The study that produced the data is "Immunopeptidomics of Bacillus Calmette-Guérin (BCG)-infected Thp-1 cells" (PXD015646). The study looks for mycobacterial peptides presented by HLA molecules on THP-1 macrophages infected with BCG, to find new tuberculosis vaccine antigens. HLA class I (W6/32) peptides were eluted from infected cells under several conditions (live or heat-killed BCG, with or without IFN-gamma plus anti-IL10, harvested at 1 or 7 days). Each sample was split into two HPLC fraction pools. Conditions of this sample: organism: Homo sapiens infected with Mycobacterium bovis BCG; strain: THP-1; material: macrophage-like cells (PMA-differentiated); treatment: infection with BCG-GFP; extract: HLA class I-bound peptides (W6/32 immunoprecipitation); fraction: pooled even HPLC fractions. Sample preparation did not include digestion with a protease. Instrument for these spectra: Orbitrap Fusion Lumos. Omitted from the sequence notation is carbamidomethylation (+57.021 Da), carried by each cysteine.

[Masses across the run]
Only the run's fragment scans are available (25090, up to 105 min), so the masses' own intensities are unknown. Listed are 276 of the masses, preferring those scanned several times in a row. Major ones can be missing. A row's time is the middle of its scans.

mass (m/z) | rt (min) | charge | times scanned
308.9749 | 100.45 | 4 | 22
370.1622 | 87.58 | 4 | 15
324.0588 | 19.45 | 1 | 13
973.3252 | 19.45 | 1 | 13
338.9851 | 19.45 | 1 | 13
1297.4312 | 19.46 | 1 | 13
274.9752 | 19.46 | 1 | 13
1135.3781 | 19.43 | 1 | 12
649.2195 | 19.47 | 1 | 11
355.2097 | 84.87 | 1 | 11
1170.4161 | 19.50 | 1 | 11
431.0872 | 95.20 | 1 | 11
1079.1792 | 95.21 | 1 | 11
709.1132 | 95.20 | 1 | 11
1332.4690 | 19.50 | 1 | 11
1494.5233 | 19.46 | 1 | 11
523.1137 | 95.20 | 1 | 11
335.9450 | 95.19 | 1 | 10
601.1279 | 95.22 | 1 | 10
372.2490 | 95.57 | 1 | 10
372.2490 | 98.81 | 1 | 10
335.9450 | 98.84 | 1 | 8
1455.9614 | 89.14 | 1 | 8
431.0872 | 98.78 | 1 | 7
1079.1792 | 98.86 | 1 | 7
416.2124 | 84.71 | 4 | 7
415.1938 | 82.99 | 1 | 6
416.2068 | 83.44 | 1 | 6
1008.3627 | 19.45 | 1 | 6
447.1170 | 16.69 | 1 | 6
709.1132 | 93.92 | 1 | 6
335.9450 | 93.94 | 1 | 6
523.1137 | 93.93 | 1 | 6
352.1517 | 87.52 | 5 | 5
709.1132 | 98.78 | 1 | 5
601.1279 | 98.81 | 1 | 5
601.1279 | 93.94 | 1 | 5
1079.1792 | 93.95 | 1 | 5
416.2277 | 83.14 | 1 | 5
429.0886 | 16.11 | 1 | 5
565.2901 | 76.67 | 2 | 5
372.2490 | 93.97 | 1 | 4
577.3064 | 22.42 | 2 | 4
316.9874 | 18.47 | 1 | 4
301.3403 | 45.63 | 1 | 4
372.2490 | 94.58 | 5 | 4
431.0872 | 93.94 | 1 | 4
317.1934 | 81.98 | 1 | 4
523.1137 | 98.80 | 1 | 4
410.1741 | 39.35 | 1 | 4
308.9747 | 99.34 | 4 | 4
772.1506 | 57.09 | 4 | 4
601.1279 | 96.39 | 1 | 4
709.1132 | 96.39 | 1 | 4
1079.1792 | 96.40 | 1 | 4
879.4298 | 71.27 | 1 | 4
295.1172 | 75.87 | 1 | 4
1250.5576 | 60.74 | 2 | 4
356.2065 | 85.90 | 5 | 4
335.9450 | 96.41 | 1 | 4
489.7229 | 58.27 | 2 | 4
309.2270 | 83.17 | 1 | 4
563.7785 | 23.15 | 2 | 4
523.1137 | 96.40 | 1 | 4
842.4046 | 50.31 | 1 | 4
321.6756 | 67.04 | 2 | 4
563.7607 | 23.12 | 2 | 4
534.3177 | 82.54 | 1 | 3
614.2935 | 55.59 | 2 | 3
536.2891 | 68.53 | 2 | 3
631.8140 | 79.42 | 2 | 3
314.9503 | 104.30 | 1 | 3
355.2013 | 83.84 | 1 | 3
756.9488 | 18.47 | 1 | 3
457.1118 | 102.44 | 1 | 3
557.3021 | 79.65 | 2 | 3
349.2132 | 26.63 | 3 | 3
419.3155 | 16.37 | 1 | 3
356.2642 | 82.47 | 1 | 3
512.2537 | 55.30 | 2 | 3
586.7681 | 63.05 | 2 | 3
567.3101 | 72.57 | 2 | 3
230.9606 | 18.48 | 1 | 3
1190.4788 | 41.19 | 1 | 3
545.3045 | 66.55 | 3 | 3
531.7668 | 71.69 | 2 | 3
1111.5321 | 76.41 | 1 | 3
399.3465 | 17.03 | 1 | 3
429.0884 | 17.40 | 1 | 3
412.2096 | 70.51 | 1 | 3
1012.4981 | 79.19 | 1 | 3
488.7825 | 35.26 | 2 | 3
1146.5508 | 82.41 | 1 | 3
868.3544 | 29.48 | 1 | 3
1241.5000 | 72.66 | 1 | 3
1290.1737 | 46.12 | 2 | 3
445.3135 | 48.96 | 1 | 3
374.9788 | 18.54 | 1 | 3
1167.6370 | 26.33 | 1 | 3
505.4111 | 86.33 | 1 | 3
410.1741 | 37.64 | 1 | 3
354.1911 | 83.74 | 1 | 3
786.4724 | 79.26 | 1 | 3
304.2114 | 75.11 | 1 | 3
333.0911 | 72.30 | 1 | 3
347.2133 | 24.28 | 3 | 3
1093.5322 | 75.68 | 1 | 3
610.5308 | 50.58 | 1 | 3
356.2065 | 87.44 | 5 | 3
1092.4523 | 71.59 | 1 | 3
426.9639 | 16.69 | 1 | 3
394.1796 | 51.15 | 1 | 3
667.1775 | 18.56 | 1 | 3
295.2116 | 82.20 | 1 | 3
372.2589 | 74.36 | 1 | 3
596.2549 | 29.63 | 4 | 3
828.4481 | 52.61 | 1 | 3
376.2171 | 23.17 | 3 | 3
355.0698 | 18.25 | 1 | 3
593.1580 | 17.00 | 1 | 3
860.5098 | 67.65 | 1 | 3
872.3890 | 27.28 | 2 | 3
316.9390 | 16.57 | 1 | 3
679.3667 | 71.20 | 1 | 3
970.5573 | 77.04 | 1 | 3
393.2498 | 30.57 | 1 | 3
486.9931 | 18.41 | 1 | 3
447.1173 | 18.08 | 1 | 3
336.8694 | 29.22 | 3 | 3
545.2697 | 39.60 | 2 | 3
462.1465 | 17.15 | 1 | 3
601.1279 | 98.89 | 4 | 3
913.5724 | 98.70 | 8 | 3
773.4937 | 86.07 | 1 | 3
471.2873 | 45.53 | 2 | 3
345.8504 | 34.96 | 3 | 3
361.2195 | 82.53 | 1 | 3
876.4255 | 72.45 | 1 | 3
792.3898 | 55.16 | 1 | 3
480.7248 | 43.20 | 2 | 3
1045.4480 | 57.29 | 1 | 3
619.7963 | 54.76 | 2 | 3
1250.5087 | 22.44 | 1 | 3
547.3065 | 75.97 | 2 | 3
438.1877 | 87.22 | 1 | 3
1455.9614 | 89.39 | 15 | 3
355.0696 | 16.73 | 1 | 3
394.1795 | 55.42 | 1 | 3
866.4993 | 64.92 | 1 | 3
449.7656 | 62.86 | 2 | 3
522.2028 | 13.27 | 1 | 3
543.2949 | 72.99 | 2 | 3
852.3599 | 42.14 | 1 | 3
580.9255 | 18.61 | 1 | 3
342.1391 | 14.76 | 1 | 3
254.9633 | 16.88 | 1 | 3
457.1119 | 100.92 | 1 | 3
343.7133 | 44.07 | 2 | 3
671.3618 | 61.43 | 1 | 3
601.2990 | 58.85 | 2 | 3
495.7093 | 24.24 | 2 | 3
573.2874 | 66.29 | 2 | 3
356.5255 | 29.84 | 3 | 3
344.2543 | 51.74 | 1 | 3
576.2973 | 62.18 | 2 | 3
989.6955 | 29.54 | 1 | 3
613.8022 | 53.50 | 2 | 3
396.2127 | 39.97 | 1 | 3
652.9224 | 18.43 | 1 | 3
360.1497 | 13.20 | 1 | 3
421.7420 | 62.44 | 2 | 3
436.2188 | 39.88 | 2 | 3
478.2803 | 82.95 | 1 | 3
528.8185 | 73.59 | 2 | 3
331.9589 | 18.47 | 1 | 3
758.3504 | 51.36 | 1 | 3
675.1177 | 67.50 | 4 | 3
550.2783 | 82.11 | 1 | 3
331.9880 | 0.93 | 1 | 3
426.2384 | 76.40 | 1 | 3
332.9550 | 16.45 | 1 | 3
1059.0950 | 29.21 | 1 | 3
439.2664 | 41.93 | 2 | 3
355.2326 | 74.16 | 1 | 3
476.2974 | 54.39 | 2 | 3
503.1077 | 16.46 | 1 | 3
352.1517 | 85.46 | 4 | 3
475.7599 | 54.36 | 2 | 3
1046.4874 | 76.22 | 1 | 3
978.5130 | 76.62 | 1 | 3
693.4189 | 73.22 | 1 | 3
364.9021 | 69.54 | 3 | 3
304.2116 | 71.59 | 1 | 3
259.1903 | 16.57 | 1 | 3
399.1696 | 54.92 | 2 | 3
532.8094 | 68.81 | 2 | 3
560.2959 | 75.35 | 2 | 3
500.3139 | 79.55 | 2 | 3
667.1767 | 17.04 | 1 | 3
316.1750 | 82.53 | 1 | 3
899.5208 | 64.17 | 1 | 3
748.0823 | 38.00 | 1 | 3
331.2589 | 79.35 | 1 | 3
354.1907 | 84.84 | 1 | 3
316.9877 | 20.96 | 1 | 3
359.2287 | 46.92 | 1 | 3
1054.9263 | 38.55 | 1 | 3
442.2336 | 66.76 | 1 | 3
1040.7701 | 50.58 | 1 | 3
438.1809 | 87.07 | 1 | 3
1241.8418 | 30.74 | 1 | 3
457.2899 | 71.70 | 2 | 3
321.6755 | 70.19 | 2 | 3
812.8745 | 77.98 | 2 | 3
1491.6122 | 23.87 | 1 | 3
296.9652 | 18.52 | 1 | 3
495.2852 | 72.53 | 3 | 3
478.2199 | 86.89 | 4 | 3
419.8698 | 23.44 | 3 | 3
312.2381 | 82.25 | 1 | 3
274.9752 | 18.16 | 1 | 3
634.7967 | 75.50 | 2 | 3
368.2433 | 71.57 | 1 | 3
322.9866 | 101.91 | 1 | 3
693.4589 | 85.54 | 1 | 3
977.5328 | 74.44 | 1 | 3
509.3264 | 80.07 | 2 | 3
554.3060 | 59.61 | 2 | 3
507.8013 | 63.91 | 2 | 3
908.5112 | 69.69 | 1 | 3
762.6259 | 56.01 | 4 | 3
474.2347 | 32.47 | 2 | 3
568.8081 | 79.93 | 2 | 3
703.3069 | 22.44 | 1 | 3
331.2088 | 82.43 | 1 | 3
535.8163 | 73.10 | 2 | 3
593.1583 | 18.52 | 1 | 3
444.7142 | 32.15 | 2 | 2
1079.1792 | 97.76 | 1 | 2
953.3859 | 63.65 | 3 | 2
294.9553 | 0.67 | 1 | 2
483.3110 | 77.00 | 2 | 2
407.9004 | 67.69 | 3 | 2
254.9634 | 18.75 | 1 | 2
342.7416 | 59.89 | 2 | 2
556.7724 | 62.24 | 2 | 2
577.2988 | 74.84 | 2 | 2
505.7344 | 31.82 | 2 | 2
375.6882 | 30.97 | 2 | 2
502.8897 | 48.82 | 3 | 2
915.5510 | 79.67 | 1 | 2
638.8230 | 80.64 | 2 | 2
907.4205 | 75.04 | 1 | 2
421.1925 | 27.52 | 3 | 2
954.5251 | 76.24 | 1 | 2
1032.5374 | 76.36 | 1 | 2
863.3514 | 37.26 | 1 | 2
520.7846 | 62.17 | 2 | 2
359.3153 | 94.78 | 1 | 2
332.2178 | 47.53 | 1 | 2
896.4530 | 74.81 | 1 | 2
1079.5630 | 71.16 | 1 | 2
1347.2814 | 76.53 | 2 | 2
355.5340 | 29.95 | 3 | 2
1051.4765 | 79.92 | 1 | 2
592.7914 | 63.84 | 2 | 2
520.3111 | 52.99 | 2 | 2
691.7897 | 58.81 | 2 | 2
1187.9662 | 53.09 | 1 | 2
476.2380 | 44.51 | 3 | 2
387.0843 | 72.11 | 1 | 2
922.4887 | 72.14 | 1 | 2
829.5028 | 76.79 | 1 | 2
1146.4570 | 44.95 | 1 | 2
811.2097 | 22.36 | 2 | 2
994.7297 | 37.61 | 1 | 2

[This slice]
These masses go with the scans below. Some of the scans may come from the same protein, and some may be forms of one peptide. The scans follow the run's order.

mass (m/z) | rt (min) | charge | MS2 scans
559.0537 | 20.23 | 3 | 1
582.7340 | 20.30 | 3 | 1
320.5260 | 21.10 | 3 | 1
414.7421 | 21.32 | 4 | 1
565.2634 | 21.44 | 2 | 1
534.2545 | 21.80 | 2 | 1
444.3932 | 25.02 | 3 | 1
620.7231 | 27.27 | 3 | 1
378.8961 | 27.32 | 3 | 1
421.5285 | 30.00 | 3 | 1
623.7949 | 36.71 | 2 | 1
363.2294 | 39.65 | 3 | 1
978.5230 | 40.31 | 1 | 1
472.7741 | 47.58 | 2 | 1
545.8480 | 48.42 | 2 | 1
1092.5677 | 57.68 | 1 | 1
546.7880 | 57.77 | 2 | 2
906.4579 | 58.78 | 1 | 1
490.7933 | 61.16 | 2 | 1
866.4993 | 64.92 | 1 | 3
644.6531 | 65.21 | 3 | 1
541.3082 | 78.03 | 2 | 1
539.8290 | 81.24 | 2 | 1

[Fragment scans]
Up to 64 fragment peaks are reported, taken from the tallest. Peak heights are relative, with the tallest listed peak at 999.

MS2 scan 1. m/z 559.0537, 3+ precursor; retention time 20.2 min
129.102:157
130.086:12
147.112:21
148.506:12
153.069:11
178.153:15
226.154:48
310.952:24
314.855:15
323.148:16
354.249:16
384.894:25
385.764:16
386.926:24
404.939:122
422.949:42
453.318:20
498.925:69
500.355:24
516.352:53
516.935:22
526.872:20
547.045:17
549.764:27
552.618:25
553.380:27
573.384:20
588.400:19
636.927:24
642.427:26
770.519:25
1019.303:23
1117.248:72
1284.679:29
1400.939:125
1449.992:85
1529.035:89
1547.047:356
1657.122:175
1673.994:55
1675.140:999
Labelled peaks: 147.11 y1 +K | 500.36 y4 +PKK | 642.43 y6 +AA | 770.52 y7 +K | 385.76 y7²⁺ | 1449.99 y13 | 1547.05 y14 +P | 516.35 y14³⁺ | 226.15 b2 +KP | 354.25 b3 +K | 453.32 b4 +V | 588.40 b11²⁺ | 636.93 b12²⁺ +P | 1400.94 b13 +K | 1529.04 b14 +K | 129.10 y1-H2O | 130.09 y1-NH3 | 553.38 prec-NH3³⁺ | 1675.14 prec
ID: KPKVVKPKKAAPKKK
Probability: 99%

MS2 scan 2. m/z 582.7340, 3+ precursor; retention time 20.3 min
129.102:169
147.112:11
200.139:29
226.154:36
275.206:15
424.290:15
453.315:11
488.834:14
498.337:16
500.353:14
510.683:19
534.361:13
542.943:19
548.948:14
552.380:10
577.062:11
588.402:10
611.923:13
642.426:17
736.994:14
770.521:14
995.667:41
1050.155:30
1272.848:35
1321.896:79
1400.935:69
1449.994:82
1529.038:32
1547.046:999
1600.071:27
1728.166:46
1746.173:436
Against scan 1, the neutral mass is about 71.04 Da heavier. Shared peaks include that scan's y1, y4, y6, y7, y13 and y14. Shifted by that mass: scan 1's b14 to 1600.07 (b15 here).
Labelled peaks: 147.11 y1 +K | 275.21 y2 +K | 500.35 y4 +PK | 642.43 y6 +AA | 770.52 y7 +K | 995.67 y9 +PK | 498.34 y9²⁺ | 611.92 y11²⁺ +VK | 1321.90 y12 +V | 1449.99 y13 +K | 1547.05 y14 +P | 200.14 b2 +AK | 488.83 b9²⁺ | 588.40 b11²⁺ +KA | 1600.07 b15 | 129.10 y1-H2O | 1746.17 prec | 226.15 int(KP) | 424.29 int(PKVV) | 453.32 int(KPKV) | 552.38 int(PKVVK)
ID: AKPKVVKPKKAAPKKK
Probability: 99%

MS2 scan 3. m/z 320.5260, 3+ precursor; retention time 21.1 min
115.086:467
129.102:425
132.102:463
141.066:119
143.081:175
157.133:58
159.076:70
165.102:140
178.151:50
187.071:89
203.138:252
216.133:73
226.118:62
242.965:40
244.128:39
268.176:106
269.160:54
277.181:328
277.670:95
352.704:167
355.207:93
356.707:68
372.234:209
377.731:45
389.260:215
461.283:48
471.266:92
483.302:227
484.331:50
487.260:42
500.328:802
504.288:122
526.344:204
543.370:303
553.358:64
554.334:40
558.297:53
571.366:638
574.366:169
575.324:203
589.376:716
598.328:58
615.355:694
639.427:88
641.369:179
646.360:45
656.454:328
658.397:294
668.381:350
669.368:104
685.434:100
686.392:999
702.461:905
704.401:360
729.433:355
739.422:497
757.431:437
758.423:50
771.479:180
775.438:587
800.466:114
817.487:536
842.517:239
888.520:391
Labelled peaks: 132.10 y1 +L | 203.14 y2 +A | 574.37 y5 +RSK | 702.46 y6 +K | 817.49 y7 +D | 888.52 y8 +A | 143.08 b2 +AA | 757.43 b7 | 685.43 y6-NH3 | 800.47 y7-NH3 | 739.42 b7-H2O | 115.09 a2 | 729.43 a7 | 372.23 int(KRS) | 471.27 int(ADKR) | 487.26 int(DKRS) | 500.33 int(KRSK)
ID: AADKRSKAL
Probability: 99%

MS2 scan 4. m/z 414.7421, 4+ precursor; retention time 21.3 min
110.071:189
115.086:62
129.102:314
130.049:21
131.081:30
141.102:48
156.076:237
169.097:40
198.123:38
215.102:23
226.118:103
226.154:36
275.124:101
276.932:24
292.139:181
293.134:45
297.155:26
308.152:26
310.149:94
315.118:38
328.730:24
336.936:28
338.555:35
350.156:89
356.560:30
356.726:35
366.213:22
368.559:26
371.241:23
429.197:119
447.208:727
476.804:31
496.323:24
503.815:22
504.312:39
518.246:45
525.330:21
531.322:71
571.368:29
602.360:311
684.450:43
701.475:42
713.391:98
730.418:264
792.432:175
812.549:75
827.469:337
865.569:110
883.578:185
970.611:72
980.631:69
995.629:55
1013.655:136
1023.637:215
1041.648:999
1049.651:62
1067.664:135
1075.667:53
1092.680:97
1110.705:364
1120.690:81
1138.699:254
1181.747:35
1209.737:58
Labelled peaks: 156.08 y1 +H | 293.13 y2 +H | 350.16 y3 +G | 447.21 y4 +P | 518.25 y5 +A | 308.15 y6²⁺ +P | 571.37 b5 | 684.45 b6 +L | 812.55 b7 +K | 883.58 b8 +A | 970.61 b9 +S | 1041.65 b10 +A | 1138.70 b11 +P | 1209.74 b12 +A | 275.12 y2-H2O | 429.20 y4-H2O | 865.57 b8-H2O | 476.80 b9-H2O²⁺ | 1023.64 b10-H2O | 1120.69 b11-H2O | 1013.66 a10 | 1110.71 a11 | 1181.75 a12 | 141.10 int(AP-CO) | 169.10 int(AP) | 226.12 int(APG) | 292.14 int(PGH) | 110.07 H immonium
ID: KRSKALKASAPAPGHH
Probability: 99%

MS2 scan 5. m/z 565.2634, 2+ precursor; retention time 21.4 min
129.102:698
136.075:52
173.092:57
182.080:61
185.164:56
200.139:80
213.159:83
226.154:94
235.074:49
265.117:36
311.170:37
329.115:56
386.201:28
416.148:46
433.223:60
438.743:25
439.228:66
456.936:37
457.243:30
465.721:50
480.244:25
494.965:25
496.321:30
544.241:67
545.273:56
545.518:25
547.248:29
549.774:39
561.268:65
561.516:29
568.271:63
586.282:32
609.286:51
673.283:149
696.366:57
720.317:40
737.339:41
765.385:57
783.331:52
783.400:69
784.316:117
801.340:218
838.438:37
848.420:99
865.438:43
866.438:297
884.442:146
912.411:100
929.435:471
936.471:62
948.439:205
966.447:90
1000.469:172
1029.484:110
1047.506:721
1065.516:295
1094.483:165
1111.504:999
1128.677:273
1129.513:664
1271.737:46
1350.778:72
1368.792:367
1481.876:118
Labelled peaks: 182.08 y1 +Y | 329.12 y2 +M[Oxidation] | 416.15 y3 +S | 544.24 y4 +K | 673.28 y5 +E | 801.34 y6 +Q | 929.44 y7 +K | 1000.47 y8 +A | 457.24 b4 | 586.28 b5 +E | 948.44 b8 +KSM[Oxidation] | 265.12 y2-CH4SO | 480.24 y4-CH4SO | 609.29 y5-CH4SO | 737.34 y6-CH4SO | 783.33 y6-H2O | 784.32 y6-NH3 | 865.44 y7-CH4SO | 912.41 y7-NH3 | 936.47 y8-CH4SO | 311.17 b3-H2O | 439.23 b4-H2O | 568.27 b5-H2O | 696.37 b6-H2O | 783.40 b7-H2O | 884.44 b8-CH4SO | 465.72 b8-H2O²⁺ | 173.09 a2 | 1129.51 prec | 386.20 int(KQE) | 136.08 Y immonium
ID: EAKQEKSM[Oxidation]Y
Probability: 99%

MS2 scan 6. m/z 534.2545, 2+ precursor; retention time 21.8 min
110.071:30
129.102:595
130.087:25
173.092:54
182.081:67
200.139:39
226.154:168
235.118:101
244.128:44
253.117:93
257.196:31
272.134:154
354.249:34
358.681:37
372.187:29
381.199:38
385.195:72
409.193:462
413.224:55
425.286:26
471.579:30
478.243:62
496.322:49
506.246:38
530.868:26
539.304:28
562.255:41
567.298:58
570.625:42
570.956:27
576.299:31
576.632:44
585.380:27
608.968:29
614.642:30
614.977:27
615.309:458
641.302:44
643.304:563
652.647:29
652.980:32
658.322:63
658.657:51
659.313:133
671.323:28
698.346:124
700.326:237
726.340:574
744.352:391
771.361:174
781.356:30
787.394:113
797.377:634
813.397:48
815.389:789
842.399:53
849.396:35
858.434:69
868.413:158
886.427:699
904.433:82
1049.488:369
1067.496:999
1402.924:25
Labelled peaks: 182.08 y1 +Y | 253.12 y2 +A | 562.26 y5 +HTA | 659.31 y6 +P | 272.13 b2 +RD | 409.19 b3 +H | 506.25 b4 +P | 643.30 b5 +H | 744.35 b6 +T | 815.39 b7 +A | 886.43 b8 +A | 641.30 y6-H2O | 726.34 b6-H2O | 797.38 b7-H2O | 868.41 b8-H2O | 381.20 a3 | 615.31 a5 | 787.39 a7 | 858.43 a8 | 1067.50 prec | 173.09 int(TA) | 235.12 int(HP) | 244.13 int(TAA) | 478.24 int(PHTAA) | 110.07 H immonium
ID: RDHPHTAAY
Probability: 99%

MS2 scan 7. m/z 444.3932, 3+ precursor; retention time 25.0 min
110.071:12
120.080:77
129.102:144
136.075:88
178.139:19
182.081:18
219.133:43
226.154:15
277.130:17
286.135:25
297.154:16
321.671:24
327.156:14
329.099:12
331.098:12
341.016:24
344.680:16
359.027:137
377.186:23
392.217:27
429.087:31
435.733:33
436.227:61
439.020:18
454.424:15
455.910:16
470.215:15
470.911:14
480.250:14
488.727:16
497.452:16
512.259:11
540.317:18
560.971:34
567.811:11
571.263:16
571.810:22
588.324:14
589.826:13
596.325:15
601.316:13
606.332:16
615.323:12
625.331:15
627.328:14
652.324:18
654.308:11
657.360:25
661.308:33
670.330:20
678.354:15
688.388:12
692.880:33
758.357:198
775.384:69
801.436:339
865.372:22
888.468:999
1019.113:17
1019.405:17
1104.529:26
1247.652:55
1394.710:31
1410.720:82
Labelled peaks: no ion series assigned
ID: no confident match

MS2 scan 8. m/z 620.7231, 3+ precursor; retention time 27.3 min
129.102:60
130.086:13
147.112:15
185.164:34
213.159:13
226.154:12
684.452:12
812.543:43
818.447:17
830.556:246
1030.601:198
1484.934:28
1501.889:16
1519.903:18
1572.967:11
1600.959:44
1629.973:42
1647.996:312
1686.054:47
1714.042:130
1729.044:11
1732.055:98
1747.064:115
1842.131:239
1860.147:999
Labelled peaks: 147.11 y1 +K | 830.56 y7 | 1484.93 y13 | 1648.00 y14 +Y | 1747.06 y15 +V | 213.16 b2 +IV | 1030.60 b9 | 1600.96 b14 | 1714.04 b15 +L | 129.10 y1-H2O | 130.09 y1-NH3 | 684.45 y6-H2O | 812.54 y7-H2O | 1629.97 y14-H2O | 1729.04 y15-H2O | 185.16 a2 | 1572.97 a14 | 1686.05 a15 | 1860.15 prec
ID: IVYKIRAADKRSKALK
Probability: 90%

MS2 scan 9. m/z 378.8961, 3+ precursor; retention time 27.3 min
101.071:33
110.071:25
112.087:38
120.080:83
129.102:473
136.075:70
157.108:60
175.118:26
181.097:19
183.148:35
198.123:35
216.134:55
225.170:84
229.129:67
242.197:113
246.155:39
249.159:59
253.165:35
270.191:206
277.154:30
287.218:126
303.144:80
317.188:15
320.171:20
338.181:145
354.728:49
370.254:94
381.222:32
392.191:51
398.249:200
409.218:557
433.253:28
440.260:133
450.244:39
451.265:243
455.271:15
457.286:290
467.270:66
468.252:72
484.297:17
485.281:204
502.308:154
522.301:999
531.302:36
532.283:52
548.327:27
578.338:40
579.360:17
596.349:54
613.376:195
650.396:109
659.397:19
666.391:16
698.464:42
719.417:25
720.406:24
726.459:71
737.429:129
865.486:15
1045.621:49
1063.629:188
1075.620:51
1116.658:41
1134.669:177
Labelled peaks: 246.16 y2 +RA | 409.22 y3 +Y | 522.30 y4 +L | 650.40 y5 +K | 737.43 y6 +S | 865.49 y7 +Q | 270.19 b2 +RI | 398.25 b3 +Q | 485.28 b4 +S | 613.38 b5 +K | 726.46 b6 +L | 1045.62 b8 +YR | 229.13 y2-NH3 | 392.19 y3-NH3 | 317.19 y5-NH3²⁺ | 719.42 y6-H2O | 720.41 y6-NH3 | 253.17 b2-NH3 | 381.22 b3-NH3 | 467.27 b4-H2O | 468.25 b4-NH3 | 596.35 b5-NH3 | 354.73 b6-H2O²⁺ | 242.20 a2 | 370.25 a3 | 457.29 a4 | 698.46 a6 | 1134.67 prec | 198.12 int(SK-H2O) | 216.13 int(SK) | 249.16 int(LY-CO) | 277.15 int(LY) | 320.17 int(YR) | 433.25 int(LYR) | 101.07 Q immonium | 112.09 R-NH3 immonium | 136.08 Y immonium
ID: RIQSKLYRA
Probability: 99%

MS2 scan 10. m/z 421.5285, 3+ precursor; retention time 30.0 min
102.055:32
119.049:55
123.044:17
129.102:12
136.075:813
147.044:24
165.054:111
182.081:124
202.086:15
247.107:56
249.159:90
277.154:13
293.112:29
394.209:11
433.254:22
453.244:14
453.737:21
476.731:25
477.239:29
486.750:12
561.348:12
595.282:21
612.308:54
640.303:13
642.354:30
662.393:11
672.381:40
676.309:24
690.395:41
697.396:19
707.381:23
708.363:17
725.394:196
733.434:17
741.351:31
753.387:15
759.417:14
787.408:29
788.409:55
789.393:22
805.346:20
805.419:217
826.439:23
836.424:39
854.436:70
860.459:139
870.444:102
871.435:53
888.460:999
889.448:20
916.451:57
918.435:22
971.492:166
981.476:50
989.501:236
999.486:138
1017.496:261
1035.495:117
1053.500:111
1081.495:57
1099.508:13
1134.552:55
Labelled peaks: 182.08 y1 +Y | 1099.51 y8 | 277.15 b2 +YL | 433.25 b3 +R | 561.35 b4 +K | 690.40 b5 +E | 805.42 b6 +D | 476.73 b7²⁺ +M[Oxidation] | 1081.50 b8 +E | 293.11 y2-H2O | 672.38 b5-H2O | 787.41 b6-H2O | 394.21 b6-H2O²⁺ | 888.46 b7-CH4SO | 1017.50 b8-CH4SO | 249.16 a2 | 662.39 a5 | 1053.50 a8 | 102.06 E immonium | 136.08 Y immonium
ID: YLRKEDM[Oxidation]EY
Probability: 99%

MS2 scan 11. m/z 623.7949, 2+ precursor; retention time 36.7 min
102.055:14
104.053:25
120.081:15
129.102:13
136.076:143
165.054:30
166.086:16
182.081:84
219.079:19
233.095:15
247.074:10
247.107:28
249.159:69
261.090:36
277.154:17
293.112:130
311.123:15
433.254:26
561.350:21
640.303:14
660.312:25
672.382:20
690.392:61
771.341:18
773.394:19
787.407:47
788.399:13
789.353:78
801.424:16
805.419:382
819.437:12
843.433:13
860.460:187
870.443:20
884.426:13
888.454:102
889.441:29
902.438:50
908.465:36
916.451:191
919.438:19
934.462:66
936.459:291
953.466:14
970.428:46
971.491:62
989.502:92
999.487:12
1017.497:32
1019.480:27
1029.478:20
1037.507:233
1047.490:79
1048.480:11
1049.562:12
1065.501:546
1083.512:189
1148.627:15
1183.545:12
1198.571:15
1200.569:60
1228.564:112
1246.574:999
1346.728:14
Compared with scan 10, the neutral mass is about 15.99 Da lighter. Recurring here: that scan's b2, b3, b4, b5, b6 and y1. Moved by the same mass: scan 10's b8 to 1065.50, y8 to 1083.51.
Labelled peaks: 182.08 y1 +Y | 311.12 y2 +E | 970.43 y7 | 1083.51 y8 +L | 277.15 b2 +YL | 433.25 b3 +R | 561.35 b4 +K | 690.39 b5 +E | 805.42 b6 +D | 936.46 b7 +M | 1065.50 b8 +E | 293.11 y2-H2O | 672.38 b5-H2O | 787.41 b6-H2O | 788.40 b6-NH3 | 919.44 b7-NH3 | 1047.49 b8-H2O | 1048.48 b8-NH3 | 249.16 a2 | 908.47 a7 | 1037.51 a8 | 1246.57 prec | 219.08 int(DM-CO) | 233.10 int(ME-CO) | 247.07 int(DM) | 261.09 int(ME) | 102.06 E immonium | 104.05 M immonium | 136.08 Y immonium
ID: YLRKEDMEY
Probability: 99%

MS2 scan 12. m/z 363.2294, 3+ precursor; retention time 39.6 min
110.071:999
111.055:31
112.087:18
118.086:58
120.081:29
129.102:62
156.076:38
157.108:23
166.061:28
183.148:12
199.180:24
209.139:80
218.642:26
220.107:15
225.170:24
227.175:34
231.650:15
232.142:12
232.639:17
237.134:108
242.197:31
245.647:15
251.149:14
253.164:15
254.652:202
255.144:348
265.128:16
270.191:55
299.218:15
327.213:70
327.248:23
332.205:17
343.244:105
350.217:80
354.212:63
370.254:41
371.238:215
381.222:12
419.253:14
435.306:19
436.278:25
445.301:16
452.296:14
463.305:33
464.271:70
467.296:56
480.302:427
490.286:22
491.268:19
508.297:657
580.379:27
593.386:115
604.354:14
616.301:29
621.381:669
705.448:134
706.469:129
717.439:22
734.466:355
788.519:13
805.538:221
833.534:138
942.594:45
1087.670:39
Labelled peaks: 118.09 y1 +V | 255.14 y2 +H | 354.21 y3 +V | 467.30 y4 +L | 580.38 y5 +L | 717.44 y6 +H | 270.19 b2 +RL | 371.24 b3 +T | 508.30 b4 +H | 254.65 b4²⁺ | 621.38 b5 +L | 734.47 b6 +L | 833.53 b7 +V | 237.13 y2-H2O | 253.16 b2-NH3 | 490.29 b4-H2O | 491.27 b4-NH3 | 245.65 b4-H2O²⁺ | 604.35 b5-NH3 | 242.20 a2 | 343.24 a3 | 480.30 a4 | 593.39 a5 | 706.47 a6 | 805.54 a7 | 1087.67 prec | 199.18 int(LL-CO) | 227.18 int(LL) | 251.15 int(HL) | 350.22 int(LVH) | 110.07 H immonium | 112.09 R-NH3 immonium
ID: RLTHLLVHV
Probability: 99%

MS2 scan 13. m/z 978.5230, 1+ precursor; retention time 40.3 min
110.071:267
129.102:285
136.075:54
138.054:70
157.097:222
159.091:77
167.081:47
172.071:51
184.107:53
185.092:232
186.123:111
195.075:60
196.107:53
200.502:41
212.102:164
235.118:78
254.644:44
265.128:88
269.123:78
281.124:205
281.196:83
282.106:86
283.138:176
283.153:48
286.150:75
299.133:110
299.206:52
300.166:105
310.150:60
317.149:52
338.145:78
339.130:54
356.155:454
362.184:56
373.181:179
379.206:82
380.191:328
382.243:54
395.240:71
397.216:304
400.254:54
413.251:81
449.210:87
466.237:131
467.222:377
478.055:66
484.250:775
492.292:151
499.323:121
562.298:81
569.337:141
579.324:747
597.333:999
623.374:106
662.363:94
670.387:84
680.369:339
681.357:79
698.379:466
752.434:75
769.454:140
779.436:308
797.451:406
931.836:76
Labelled peaks: 623.37 y5 | 185.09 b2 +SP | 299.13 b3 +N | 356.16 b4 +G | 484.25 b5 +K | 597.33 b6 +L | 698.38 b7 +T | 797.45 b8 +V | 338.15 b4-H2O | 339.13 b4-NH3 | 466.24 b5-H2O | 467.22 b5-NH3 | 579.32 b6-H2O | 680.37 b7-H2O | 681.36 b7-NH3 | 779.44 b8-H2O | 157.10 a2 | 569.34 a6 | 670.39 a7 | 769.45 a8 | 172.07 int(NG) | 184.11 int(PN-CO) | 186.12 int(GK) | 212.10 int(PN) | 269.12 int(PNG) | 299.21 int(GKL) | 300.17 int(NGK) | 397.22 int(PNGK) | 400.25 int(GKLT) | 413.25 int(NGKL) | 136.08 Y immonium
ID: SPNGKLTVY
Probability: 99%

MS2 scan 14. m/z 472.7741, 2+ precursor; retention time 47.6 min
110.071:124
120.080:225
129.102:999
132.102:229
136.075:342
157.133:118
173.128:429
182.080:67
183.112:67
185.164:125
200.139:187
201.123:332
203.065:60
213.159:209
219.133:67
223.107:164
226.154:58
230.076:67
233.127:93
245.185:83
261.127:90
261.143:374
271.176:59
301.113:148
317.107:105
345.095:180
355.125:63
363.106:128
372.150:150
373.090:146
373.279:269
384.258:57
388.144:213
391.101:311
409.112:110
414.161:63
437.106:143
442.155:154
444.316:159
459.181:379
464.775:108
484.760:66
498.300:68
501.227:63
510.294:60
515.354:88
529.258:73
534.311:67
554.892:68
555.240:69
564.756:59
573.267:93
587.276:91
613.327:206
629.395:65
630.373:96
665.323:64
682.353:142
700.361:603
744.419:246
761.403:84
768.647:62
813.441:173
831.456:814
Labelled peaks: 132.10 y1 +L | 245.19 y2 +I | 373.28 y3 +K | 444.32 y4 +A | 515.35 y5 +A | 629.40 y6 +N | 744.42 y7 +D | 831.46 y8 +S | 201.12 b2 +IS | 501.23 b5 +DNA | 700.36 b7 +AK | 813.44 b8 +I | 183.11 b2-H2O | 555.24 b6-NH3 | 682.35 b7-H2O | 173.13 a2 | 271.18 int(AAK) | 301.11 int(DNA) | 317.11 int(SDN) | 372.15 int(DNAA) | 384.26 int(AAKI) | 388.14 int(SDNA)
ID: ISDNAAKIL
Probability: 99%

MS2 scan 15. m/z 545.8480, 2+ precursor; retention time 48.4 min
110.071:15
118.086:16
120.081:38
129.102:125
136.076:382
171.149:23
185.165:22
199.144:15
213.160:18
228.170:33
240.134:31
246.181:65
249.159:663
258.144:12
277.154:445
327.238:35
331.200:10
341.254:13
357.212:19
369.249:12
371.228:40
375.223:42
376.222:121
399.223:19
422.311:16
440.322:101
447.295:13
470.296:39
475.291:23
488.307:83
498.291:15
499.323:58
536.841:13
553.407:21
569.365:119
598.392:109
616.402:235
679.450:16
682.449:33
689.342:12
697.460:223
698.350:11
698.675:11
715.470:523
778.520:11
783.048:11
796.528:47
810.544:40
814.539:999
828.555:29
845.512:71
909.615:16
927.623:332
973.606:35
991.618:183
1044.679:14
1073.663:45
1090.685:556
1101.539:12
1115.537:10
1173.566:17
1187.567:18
Labelled peaks: 118.09 y1 +V | 246.18 y2 +K | 375.22 y3 +E | 488.31 y4 +I | 616.40 y5 +K | 715.47 y6 +V | 814.54 y7 +V | 927.62 y8 +L | 277.15 b2 +YL | 376.22 b3 +V | 475.29 b4 +V | 845.51 b7 +KIE | 973.61 b8 +K | 228.17 y2-H2O | 357.21 y3-H2O | 470.30 y4-H2O | 598.39 y5-H2O | 697.46 y6-H2O | 796.53 y7-H2O | 909.62 y8-H2O | 249.16 a2 | 447.30 a4 | 536.84 prec-H2O²⁺ | 1090.69 prec | 171.15 int(VV-CO) | 185.17 int(LV-CO) | 199.14 int(VV) | 213.16 int(LV) | 240.13 int(EK-H2O) | 258.14 int(EK) | 327.24 int(VVK) | 341.25 int(VKI) | 371.23 int(KIE) | 440.32 int(LVVK) | 499.32 int(KIEK) | 136.08 Y immonium
ID: YLVVKIEKV
Probability: 99%

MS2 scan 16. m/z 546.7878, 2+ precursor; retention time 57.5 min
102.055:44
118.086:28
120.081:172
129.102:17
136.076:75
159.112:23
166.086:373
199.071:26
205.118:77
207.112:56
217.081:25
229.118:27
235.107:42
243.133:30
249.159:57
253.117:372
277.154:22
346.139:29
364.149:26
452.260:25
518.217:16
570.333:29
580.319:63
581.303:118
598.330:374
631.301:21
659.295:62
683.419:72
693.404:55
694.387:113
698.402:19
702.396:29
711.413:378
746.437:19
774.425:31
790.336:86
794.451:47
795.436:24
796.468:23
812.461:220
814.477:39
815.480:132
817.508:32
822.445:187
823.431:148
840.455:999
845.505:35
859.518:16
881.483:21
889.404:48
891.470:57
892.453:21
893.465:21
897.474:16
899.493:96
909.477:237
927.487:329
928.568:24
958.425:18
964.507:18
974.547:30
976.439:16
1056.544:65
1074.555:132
Labelled peaks: 166.09 y1 +F | 253.12 y2 +S | 893.47 y7 | 964.51 y8 +A | 598.33 b5 | 711.41 b6 +I | 840.46 b7 +E | 927.49 b8 +S | 235.11 y2-H2O | 364.15 y3-H2O | 452.26 b4-NH3 | 580.32 b5-H2O | 581.30 b5-NH3 | 693.40 b6-H2O | 694.39 b6-NH3 | 822.45 b7-H2O | 823.43 b7-NH3 | 909.48 b8-H2O | 570.33 a5 | 683.42 a6 | 812.46 a7 | 899.49 a8 | 199.07 int(ES-H2O) | 217.08 int(ES) | 243.13 int(IE) | 102.06 E immonium | 120.08 F immonium
ID: QARIEIESF
Probability: 99%

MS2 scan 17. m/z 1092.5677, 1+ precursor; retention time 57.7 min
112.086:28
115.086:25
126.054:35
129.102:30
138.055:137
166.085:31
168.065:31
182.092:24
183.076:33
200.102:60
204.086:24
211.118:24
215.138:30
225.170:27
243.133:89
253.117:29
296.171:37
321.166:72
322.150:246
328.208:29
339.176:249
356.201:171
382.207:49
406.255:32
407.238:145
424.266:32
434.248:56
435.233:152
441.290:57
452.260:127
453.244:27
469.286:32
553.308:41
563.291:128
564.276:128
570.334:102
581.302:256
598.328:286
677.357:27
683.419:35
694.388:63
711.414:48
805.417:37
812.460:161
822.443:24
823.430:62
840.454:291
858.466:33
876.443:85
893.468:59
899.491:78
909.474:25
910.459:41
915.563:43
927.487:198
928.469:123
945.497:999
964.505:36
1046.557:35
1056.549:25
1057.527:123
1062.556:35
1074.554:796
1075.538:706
The same neutral mass as scan 16, at another charge and at about the same time. Recurring here: that scan's b5, b6, b7, b8, y1, y2, y7 and y8.
Labelled peaks: 166.09 y1 +F | 253.12 y2 +S | 893.47 y7 | 964.51 y8 +A | 200.10 b2 +QA | 356.20 b3 +R | 469.29 b4 +I | 598.33 b5 +E | 711.41 b6 +I | 840.45 b7 +E | 927.49 b8 +S | 876.44 y7-NH3 | 452.26 b4-NH3 | 581.30 b5-NH3 | 694.39 b6-NH3 | 822.44 b7-H2O | 823.43 b7-NH3 | 909.47 b8-H2O | 910.46 b8-NH3 | 328.21 a3 | 441.29 a4 | 570.33 a5 | 683.42 a6 | 812.46 a7 | 899.49 a8 | 1074.55 prec-H2O | 1075.54 prec-NH3 | 215.14 int(IE-CO) | 243.13 int(IE) | 112.09 R-NH3 immonium
ID: QARIEIESF
Probability: 99%

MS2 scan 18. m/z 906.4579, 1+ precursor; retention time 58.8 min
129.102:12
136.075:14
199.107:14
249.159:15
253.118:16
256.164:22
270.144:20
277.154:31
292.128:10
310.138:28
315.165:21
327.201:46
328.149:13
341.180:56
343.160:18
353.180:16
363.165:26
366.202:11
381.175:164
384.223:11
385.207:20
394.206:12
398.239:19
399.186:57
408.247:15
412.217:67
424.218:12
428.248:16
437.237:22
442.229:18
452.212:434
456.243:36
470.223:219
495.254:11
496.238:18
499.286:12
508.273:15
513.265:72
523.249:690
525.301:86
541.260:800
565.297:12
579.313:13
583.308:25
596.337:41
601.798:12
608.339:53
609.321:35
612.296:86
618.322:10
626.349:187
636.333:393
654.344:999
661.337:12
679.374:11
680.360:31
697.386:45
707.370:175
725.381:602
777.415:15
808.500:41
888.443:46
Labelled peaks: 253.12 y2 +AY | 366.20 y3 +I | 437.24 y4 +A | 508.27 y5 +A | 579.31 y6 +A | 680.36 y7 +T | 777.42 y8 +P | 328.15 b3 +EPT | 399.19 b4 +A | 470.22 b5 +A | 541.26 b6 +A | 654.34 b7 +I | 725.38 b8 +A | 381.18 b4-H2O | 452.21 b5-H2O | 523.25 b6-H2O | 636.33 b7-H2O | 707.37 b8-H2O | 199.11 a2 | 442.23 a5 | 513.27 a6 | 626.35 a7 | 697.39 a8 | 888.44 prec-H2O | 256.16 int(AAI) | 270.14 int(PTA) | 315.17 int(TAAA) | 327.20 int(AAAI) | 341.18 int(PTAA) | 412.22 int(PTAAA) | 525.30 int(PTAAAI) | 136.08 Y immonium
ID: EPTAAAIAY
Probability: 75%
Next best: EPTAAALAY [20%]
These differ only by I and L, which have the same mass.

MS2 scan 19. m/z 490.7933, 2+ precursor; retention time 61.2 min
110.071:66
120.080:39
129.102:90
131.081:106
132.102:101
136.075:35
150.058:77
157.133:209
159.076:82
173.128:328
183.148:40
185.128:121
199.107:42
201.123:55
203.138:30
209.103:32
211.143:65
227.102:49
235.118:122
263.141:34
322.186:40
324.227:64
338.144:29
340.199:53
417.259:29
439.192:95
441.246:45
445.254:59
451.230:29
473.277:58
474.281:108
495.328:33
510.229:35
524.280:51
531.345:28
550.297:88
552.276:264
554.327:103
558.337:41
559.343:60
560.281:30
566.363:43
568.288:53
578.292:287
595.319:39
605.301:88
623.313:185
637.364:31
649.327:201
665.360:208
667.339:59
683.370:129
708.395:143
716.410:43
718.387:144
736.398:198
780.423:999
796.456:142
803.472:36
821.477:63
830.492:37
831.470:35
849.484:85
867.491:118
Labelled peaks: 132.10 y1 +I | 495.33 y4 +HLI | 566.36 y5 +A | 796.46 y7 +TE | 867.49 y8 +A | 185.13 b2 +LA | 623.31 b6 | 736.40 b7 +L | 849.48 b8 +I | 605.30 b6-H2O | 718.39 b7-H2O | 831.47 b8-H2O | 157.13 a2 | 595.32 a6 | 322.19 int(AHL) | 338.14 int(EAH) | 439.19 int(TEAH) | 451.23 int(EAHL) | 110.07 H immonium
ID: LATEAHLII
Probability: 99%

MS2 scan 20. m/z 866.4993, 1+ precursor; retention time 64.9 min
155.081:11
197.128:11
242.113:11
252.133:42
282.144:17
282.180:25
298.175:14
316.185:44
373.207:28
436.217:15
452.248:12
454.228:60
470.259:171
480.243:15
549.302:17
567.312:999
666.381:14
Labelled peaks: 316.19 y3 +PSL | 373.21 y4 +G | 470.26 y5 +P | 567.31 y6 +P | 666.38 y7 +V | 298.18 y3-H2O | 452.25 y5-H2O | 549.30 y6-H2O | 155.08 int(PG) | 197.13 int(VP) | 242.11 int(GPS) | 252.13 int(PPG) | 436.22 int(PPGPS)
ID: VTVPPGPSL
Probability: 99%

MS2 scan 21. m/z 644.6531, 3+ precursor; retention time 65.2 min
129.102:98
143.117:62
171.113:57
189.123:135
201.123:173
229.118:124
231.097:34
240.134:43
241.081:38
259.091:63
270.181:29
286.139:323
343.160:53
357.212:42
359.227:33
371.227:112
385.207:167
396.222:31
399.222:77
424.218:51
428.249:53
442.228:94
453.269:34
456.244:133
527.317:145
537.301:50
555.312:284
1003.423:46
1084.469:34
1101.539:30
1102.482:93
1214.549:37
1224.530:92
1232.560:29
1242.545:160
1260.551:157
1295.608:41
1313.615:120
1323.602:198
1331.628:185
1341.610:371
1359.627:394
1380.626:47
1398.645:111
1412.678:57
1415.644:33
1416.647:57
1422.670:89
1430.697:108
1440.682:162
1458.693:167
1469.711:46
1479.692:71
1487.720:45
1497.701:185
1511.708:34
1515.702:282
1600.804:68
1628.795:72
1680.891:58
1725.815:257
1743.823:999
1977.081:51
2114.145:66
Labelled peaks: 189.12 y2 +LG | 259.09 b2 +EE | 1003.42 b8 | 1102.48 b9 +V | 1260.55 b11 +GT | 1359.63 b12 +V | 1458.69 b13 +V | 1515.70 b14 +G | 1628.80 b15 +I | 1743.82 b16 +D | 171.11 y2-H2O | 286.14 y3-H2O | 399.22 y4-H2O | 456.24 y5-H2O | 555.31 y6-H2O | 241.08 b2-H2O | 1084.47 b9-H2O | 1242.55 b11-H2O | 1341.61 b12-H2O | 1440.68 b13-H2O | 1497.70 b14-H2O | 1725.82 b16-H2O | 231.10 a2 | 1232.56 a11 | 1331.63 a12 | 1430.70 a13 | 1487.72 a14 | 1600.80 a15 | 201.12 int(TV) | 229.12 int(ID) | 270.18 int(VGI) | 357.21 int(VGTV) | 385.21 int(VGID)
ID: EEEDKKEDVGTVVGIDLG
Probability: 99%

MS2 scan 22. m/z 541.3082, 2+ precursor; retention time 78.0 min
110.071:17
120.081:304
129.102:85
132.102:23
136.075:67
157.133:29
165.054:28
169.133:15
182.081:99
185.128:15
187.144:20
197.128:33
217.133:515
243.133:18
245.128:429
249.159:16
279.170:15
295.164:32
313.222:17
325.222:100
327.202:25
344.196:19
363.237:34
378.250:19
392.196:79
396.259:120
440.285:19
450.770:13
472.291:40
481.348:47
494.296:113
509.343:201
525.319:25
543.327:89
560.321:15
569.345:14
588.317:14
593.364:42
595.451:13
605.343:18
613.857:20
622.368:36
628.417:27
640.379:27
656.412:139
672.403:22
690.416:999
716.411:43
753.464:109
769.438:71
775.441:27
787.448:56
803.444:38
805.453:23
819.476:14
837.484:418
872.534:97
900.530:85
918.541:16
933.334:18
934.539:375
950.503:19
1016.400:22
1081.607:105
Labelled peaks: 182.08 y1 +Y | 295.16 y2 +L | 494.30 y4 +KA | 593.36 y5 +V | 690.42 y6 +P | 837.48 y7 +F | 934.54 y8 +P | 245.13 b2 +FP | 392.20 b3 +F | 588.32 b5 +PV | 716.41 b6 +K | 787.45 b7 +A | 900.53 b8 +L | 450.77 b8²⁺ | 769.44 b7-H2O | 217.13 a2 | 560.32 a5 | 872.53 a8 | 1081.61 prec | 157.13 int(AL-CO) | 169.13 int(PV-CO) | 185.13 int(AL) | 197.13 int(PV) | 313.22 int(KAL) | 325.22 int(PVK) | 344.20 int(FPV) | 396.26 int(PVKA) | 472.29 int(FPVK) | 509.34 int(PVKAL) | 569.35 int(PFPVK) | 640.38 int(PFPVKA) | 120.08 F immonium | 136.08 Y immonium
ID: FPFPVKALY
Probability: 99%

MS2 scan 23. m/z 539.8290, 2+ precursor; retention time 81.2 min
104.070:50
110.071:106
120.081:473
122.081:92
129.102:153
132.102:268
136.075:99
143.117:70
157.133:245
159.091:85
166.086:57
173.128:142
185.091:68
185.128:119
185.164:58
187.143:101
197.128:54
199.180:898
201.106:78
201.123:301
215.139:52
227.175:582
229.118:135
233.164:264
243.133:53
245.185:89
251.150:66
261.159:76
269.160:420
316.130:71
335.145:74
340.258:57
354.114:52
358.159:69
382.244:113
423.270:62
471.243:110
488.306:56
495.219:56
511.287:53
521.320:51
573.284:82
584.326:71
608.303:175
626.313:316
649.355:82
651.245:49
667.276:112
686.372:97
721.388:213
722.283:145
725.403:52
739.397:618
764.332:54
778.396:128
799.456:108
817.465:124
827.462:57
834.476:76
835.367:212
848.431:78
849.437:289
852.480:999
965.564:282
Labelled peaks: 132.10 y1 +L | 269.16 y2 +H | 382.24 y3 +I | 511.29 y4 +E | 626.31 y5 +D | 739.40 y6 +L | 852.48 y7 +I | 965.56 y8 +I | 227.18 b2 +LI | 340.26 b3 +I | 251.15 y2-H2O | 608.30 y5-H2O | 721.39 y6-H2O | 834.48 y7-H2O | 199.18 a2 | 201.12 int(LD-CO) | 215.14 int(EI-CO) | 229.12 int(LD) | 243.13 int(EI) | 358.16 int(LDE) | 471.24 int(ILDE) | 495.22 int(DEIH) | 110.07 H immonium
ID: LIILDEIHL
Probability: 80%
Next best: ILIIDEIHL [20%]
These differ only by I and L, which have the same mass.

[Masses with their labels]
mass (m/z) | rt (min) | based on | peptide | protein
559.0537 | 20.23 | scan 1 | KPKVVKPKKAAPKKK | H1-2
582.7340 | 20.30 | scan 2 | AKPKVVKPKKAAPKKK | H1-2
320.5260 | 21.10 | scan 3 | AADKRSKAL | ATP5MJ
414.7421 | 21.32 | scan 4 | KRSKALKASAPAPGHH | ATP5MJ
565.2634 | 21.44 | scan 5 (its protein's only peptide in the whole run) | EAKQEKSM[Oxidation]Y | ZNF770 (rests on one peptide)
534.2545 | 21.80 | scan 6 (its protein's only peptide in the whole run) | RDHPHTAAY | PTRHD1 (rests on one peptide)
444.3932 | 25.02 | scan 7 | no label | -
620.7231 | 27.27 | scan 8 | IVYKIRAADKRSKALK | ATP5MJ
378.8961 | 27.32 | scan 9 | RIQSKLYRA | SNRNP200
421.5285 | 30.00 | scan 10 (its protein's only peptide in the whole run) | YLRKEDM[Oxidation]EY | SRSF9 (rests on one peptide)
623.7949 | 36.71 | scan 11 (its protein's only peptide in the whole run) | YLRKEDMEY | SRSF9 (rests on one peptide)
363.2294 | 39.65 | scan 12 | RLTHLLVHV | CUL7
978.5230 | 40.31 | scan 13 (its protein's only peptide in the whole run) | SPNGKLTVY | ARRB1 (rests on one peptide)
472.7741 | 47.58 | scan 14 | ISDNAAKIL | PPP2R5C
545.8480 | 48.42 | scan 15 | YLVVKIEKV | DOCK8
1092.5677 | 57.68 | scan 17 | QARIEIESF | HSPA5
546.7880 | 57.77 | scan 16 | QARIEIESF | HSPA5
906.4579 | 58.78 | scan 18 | EPTAAAIAY (I or L uncertain) | HSPA5 (or a close relative)
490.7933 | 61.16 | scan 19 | LATEAHLII | DOCK8
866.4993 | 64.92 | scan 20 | VTVPPGPSL | PIPSL (or a close relative)
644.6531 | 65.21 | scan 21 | EEEDKKEDVGTVVGIDLG | HSPA5
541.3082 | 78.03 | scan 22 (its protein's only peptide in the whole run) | FPFPVKALY | FANCD2 (rests on one peptide)
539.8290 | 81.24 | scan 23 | LIILDEIHL (I or L uncertain) | SNRNP200 (or a close relative)

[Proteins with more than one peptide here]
- Scans 1 and 2: 2 peptides of Histone H1.2 (H1-2, P16403, Homo sapiens). These scans cover residues 198-213 of its 213 residues.
- Scans 3, 4 and 8: 3 peptides of ATP synthase F(0) complex subunit j, mitochondrial (ATP5MJ, P56378, Homo sapiens). These scans cover residues 34-58 of its 58 residues.
- Scans 9 and 23: 2 peptides of U5 small nuclear ribonucleoprotein 200 kDa helicase (SNRNP200, O75643, Homo sapiens). These scans cover residues 483-491 and 611-619 of its 2136 residues. 1 of the peptides could also come from a close relative.
- Scans 15 and 19: 2 peptides of Dedicator of cytokinesis protein 8 (DOCK8, Q8NF50, Homo sapiens). These scans cover residues 344-352 and 1429-1437 of its 2099 residues.
- Scans 16, 17, 18 and 21: 3 peptides of Endoplasmic reticulum chaperone BiP (HSPA5, P11021, Homo sapiens). These scans cover residues 19-36, 201-209 and 304-312 of its 654 residues. 1 of the peptides could also come from a close relative.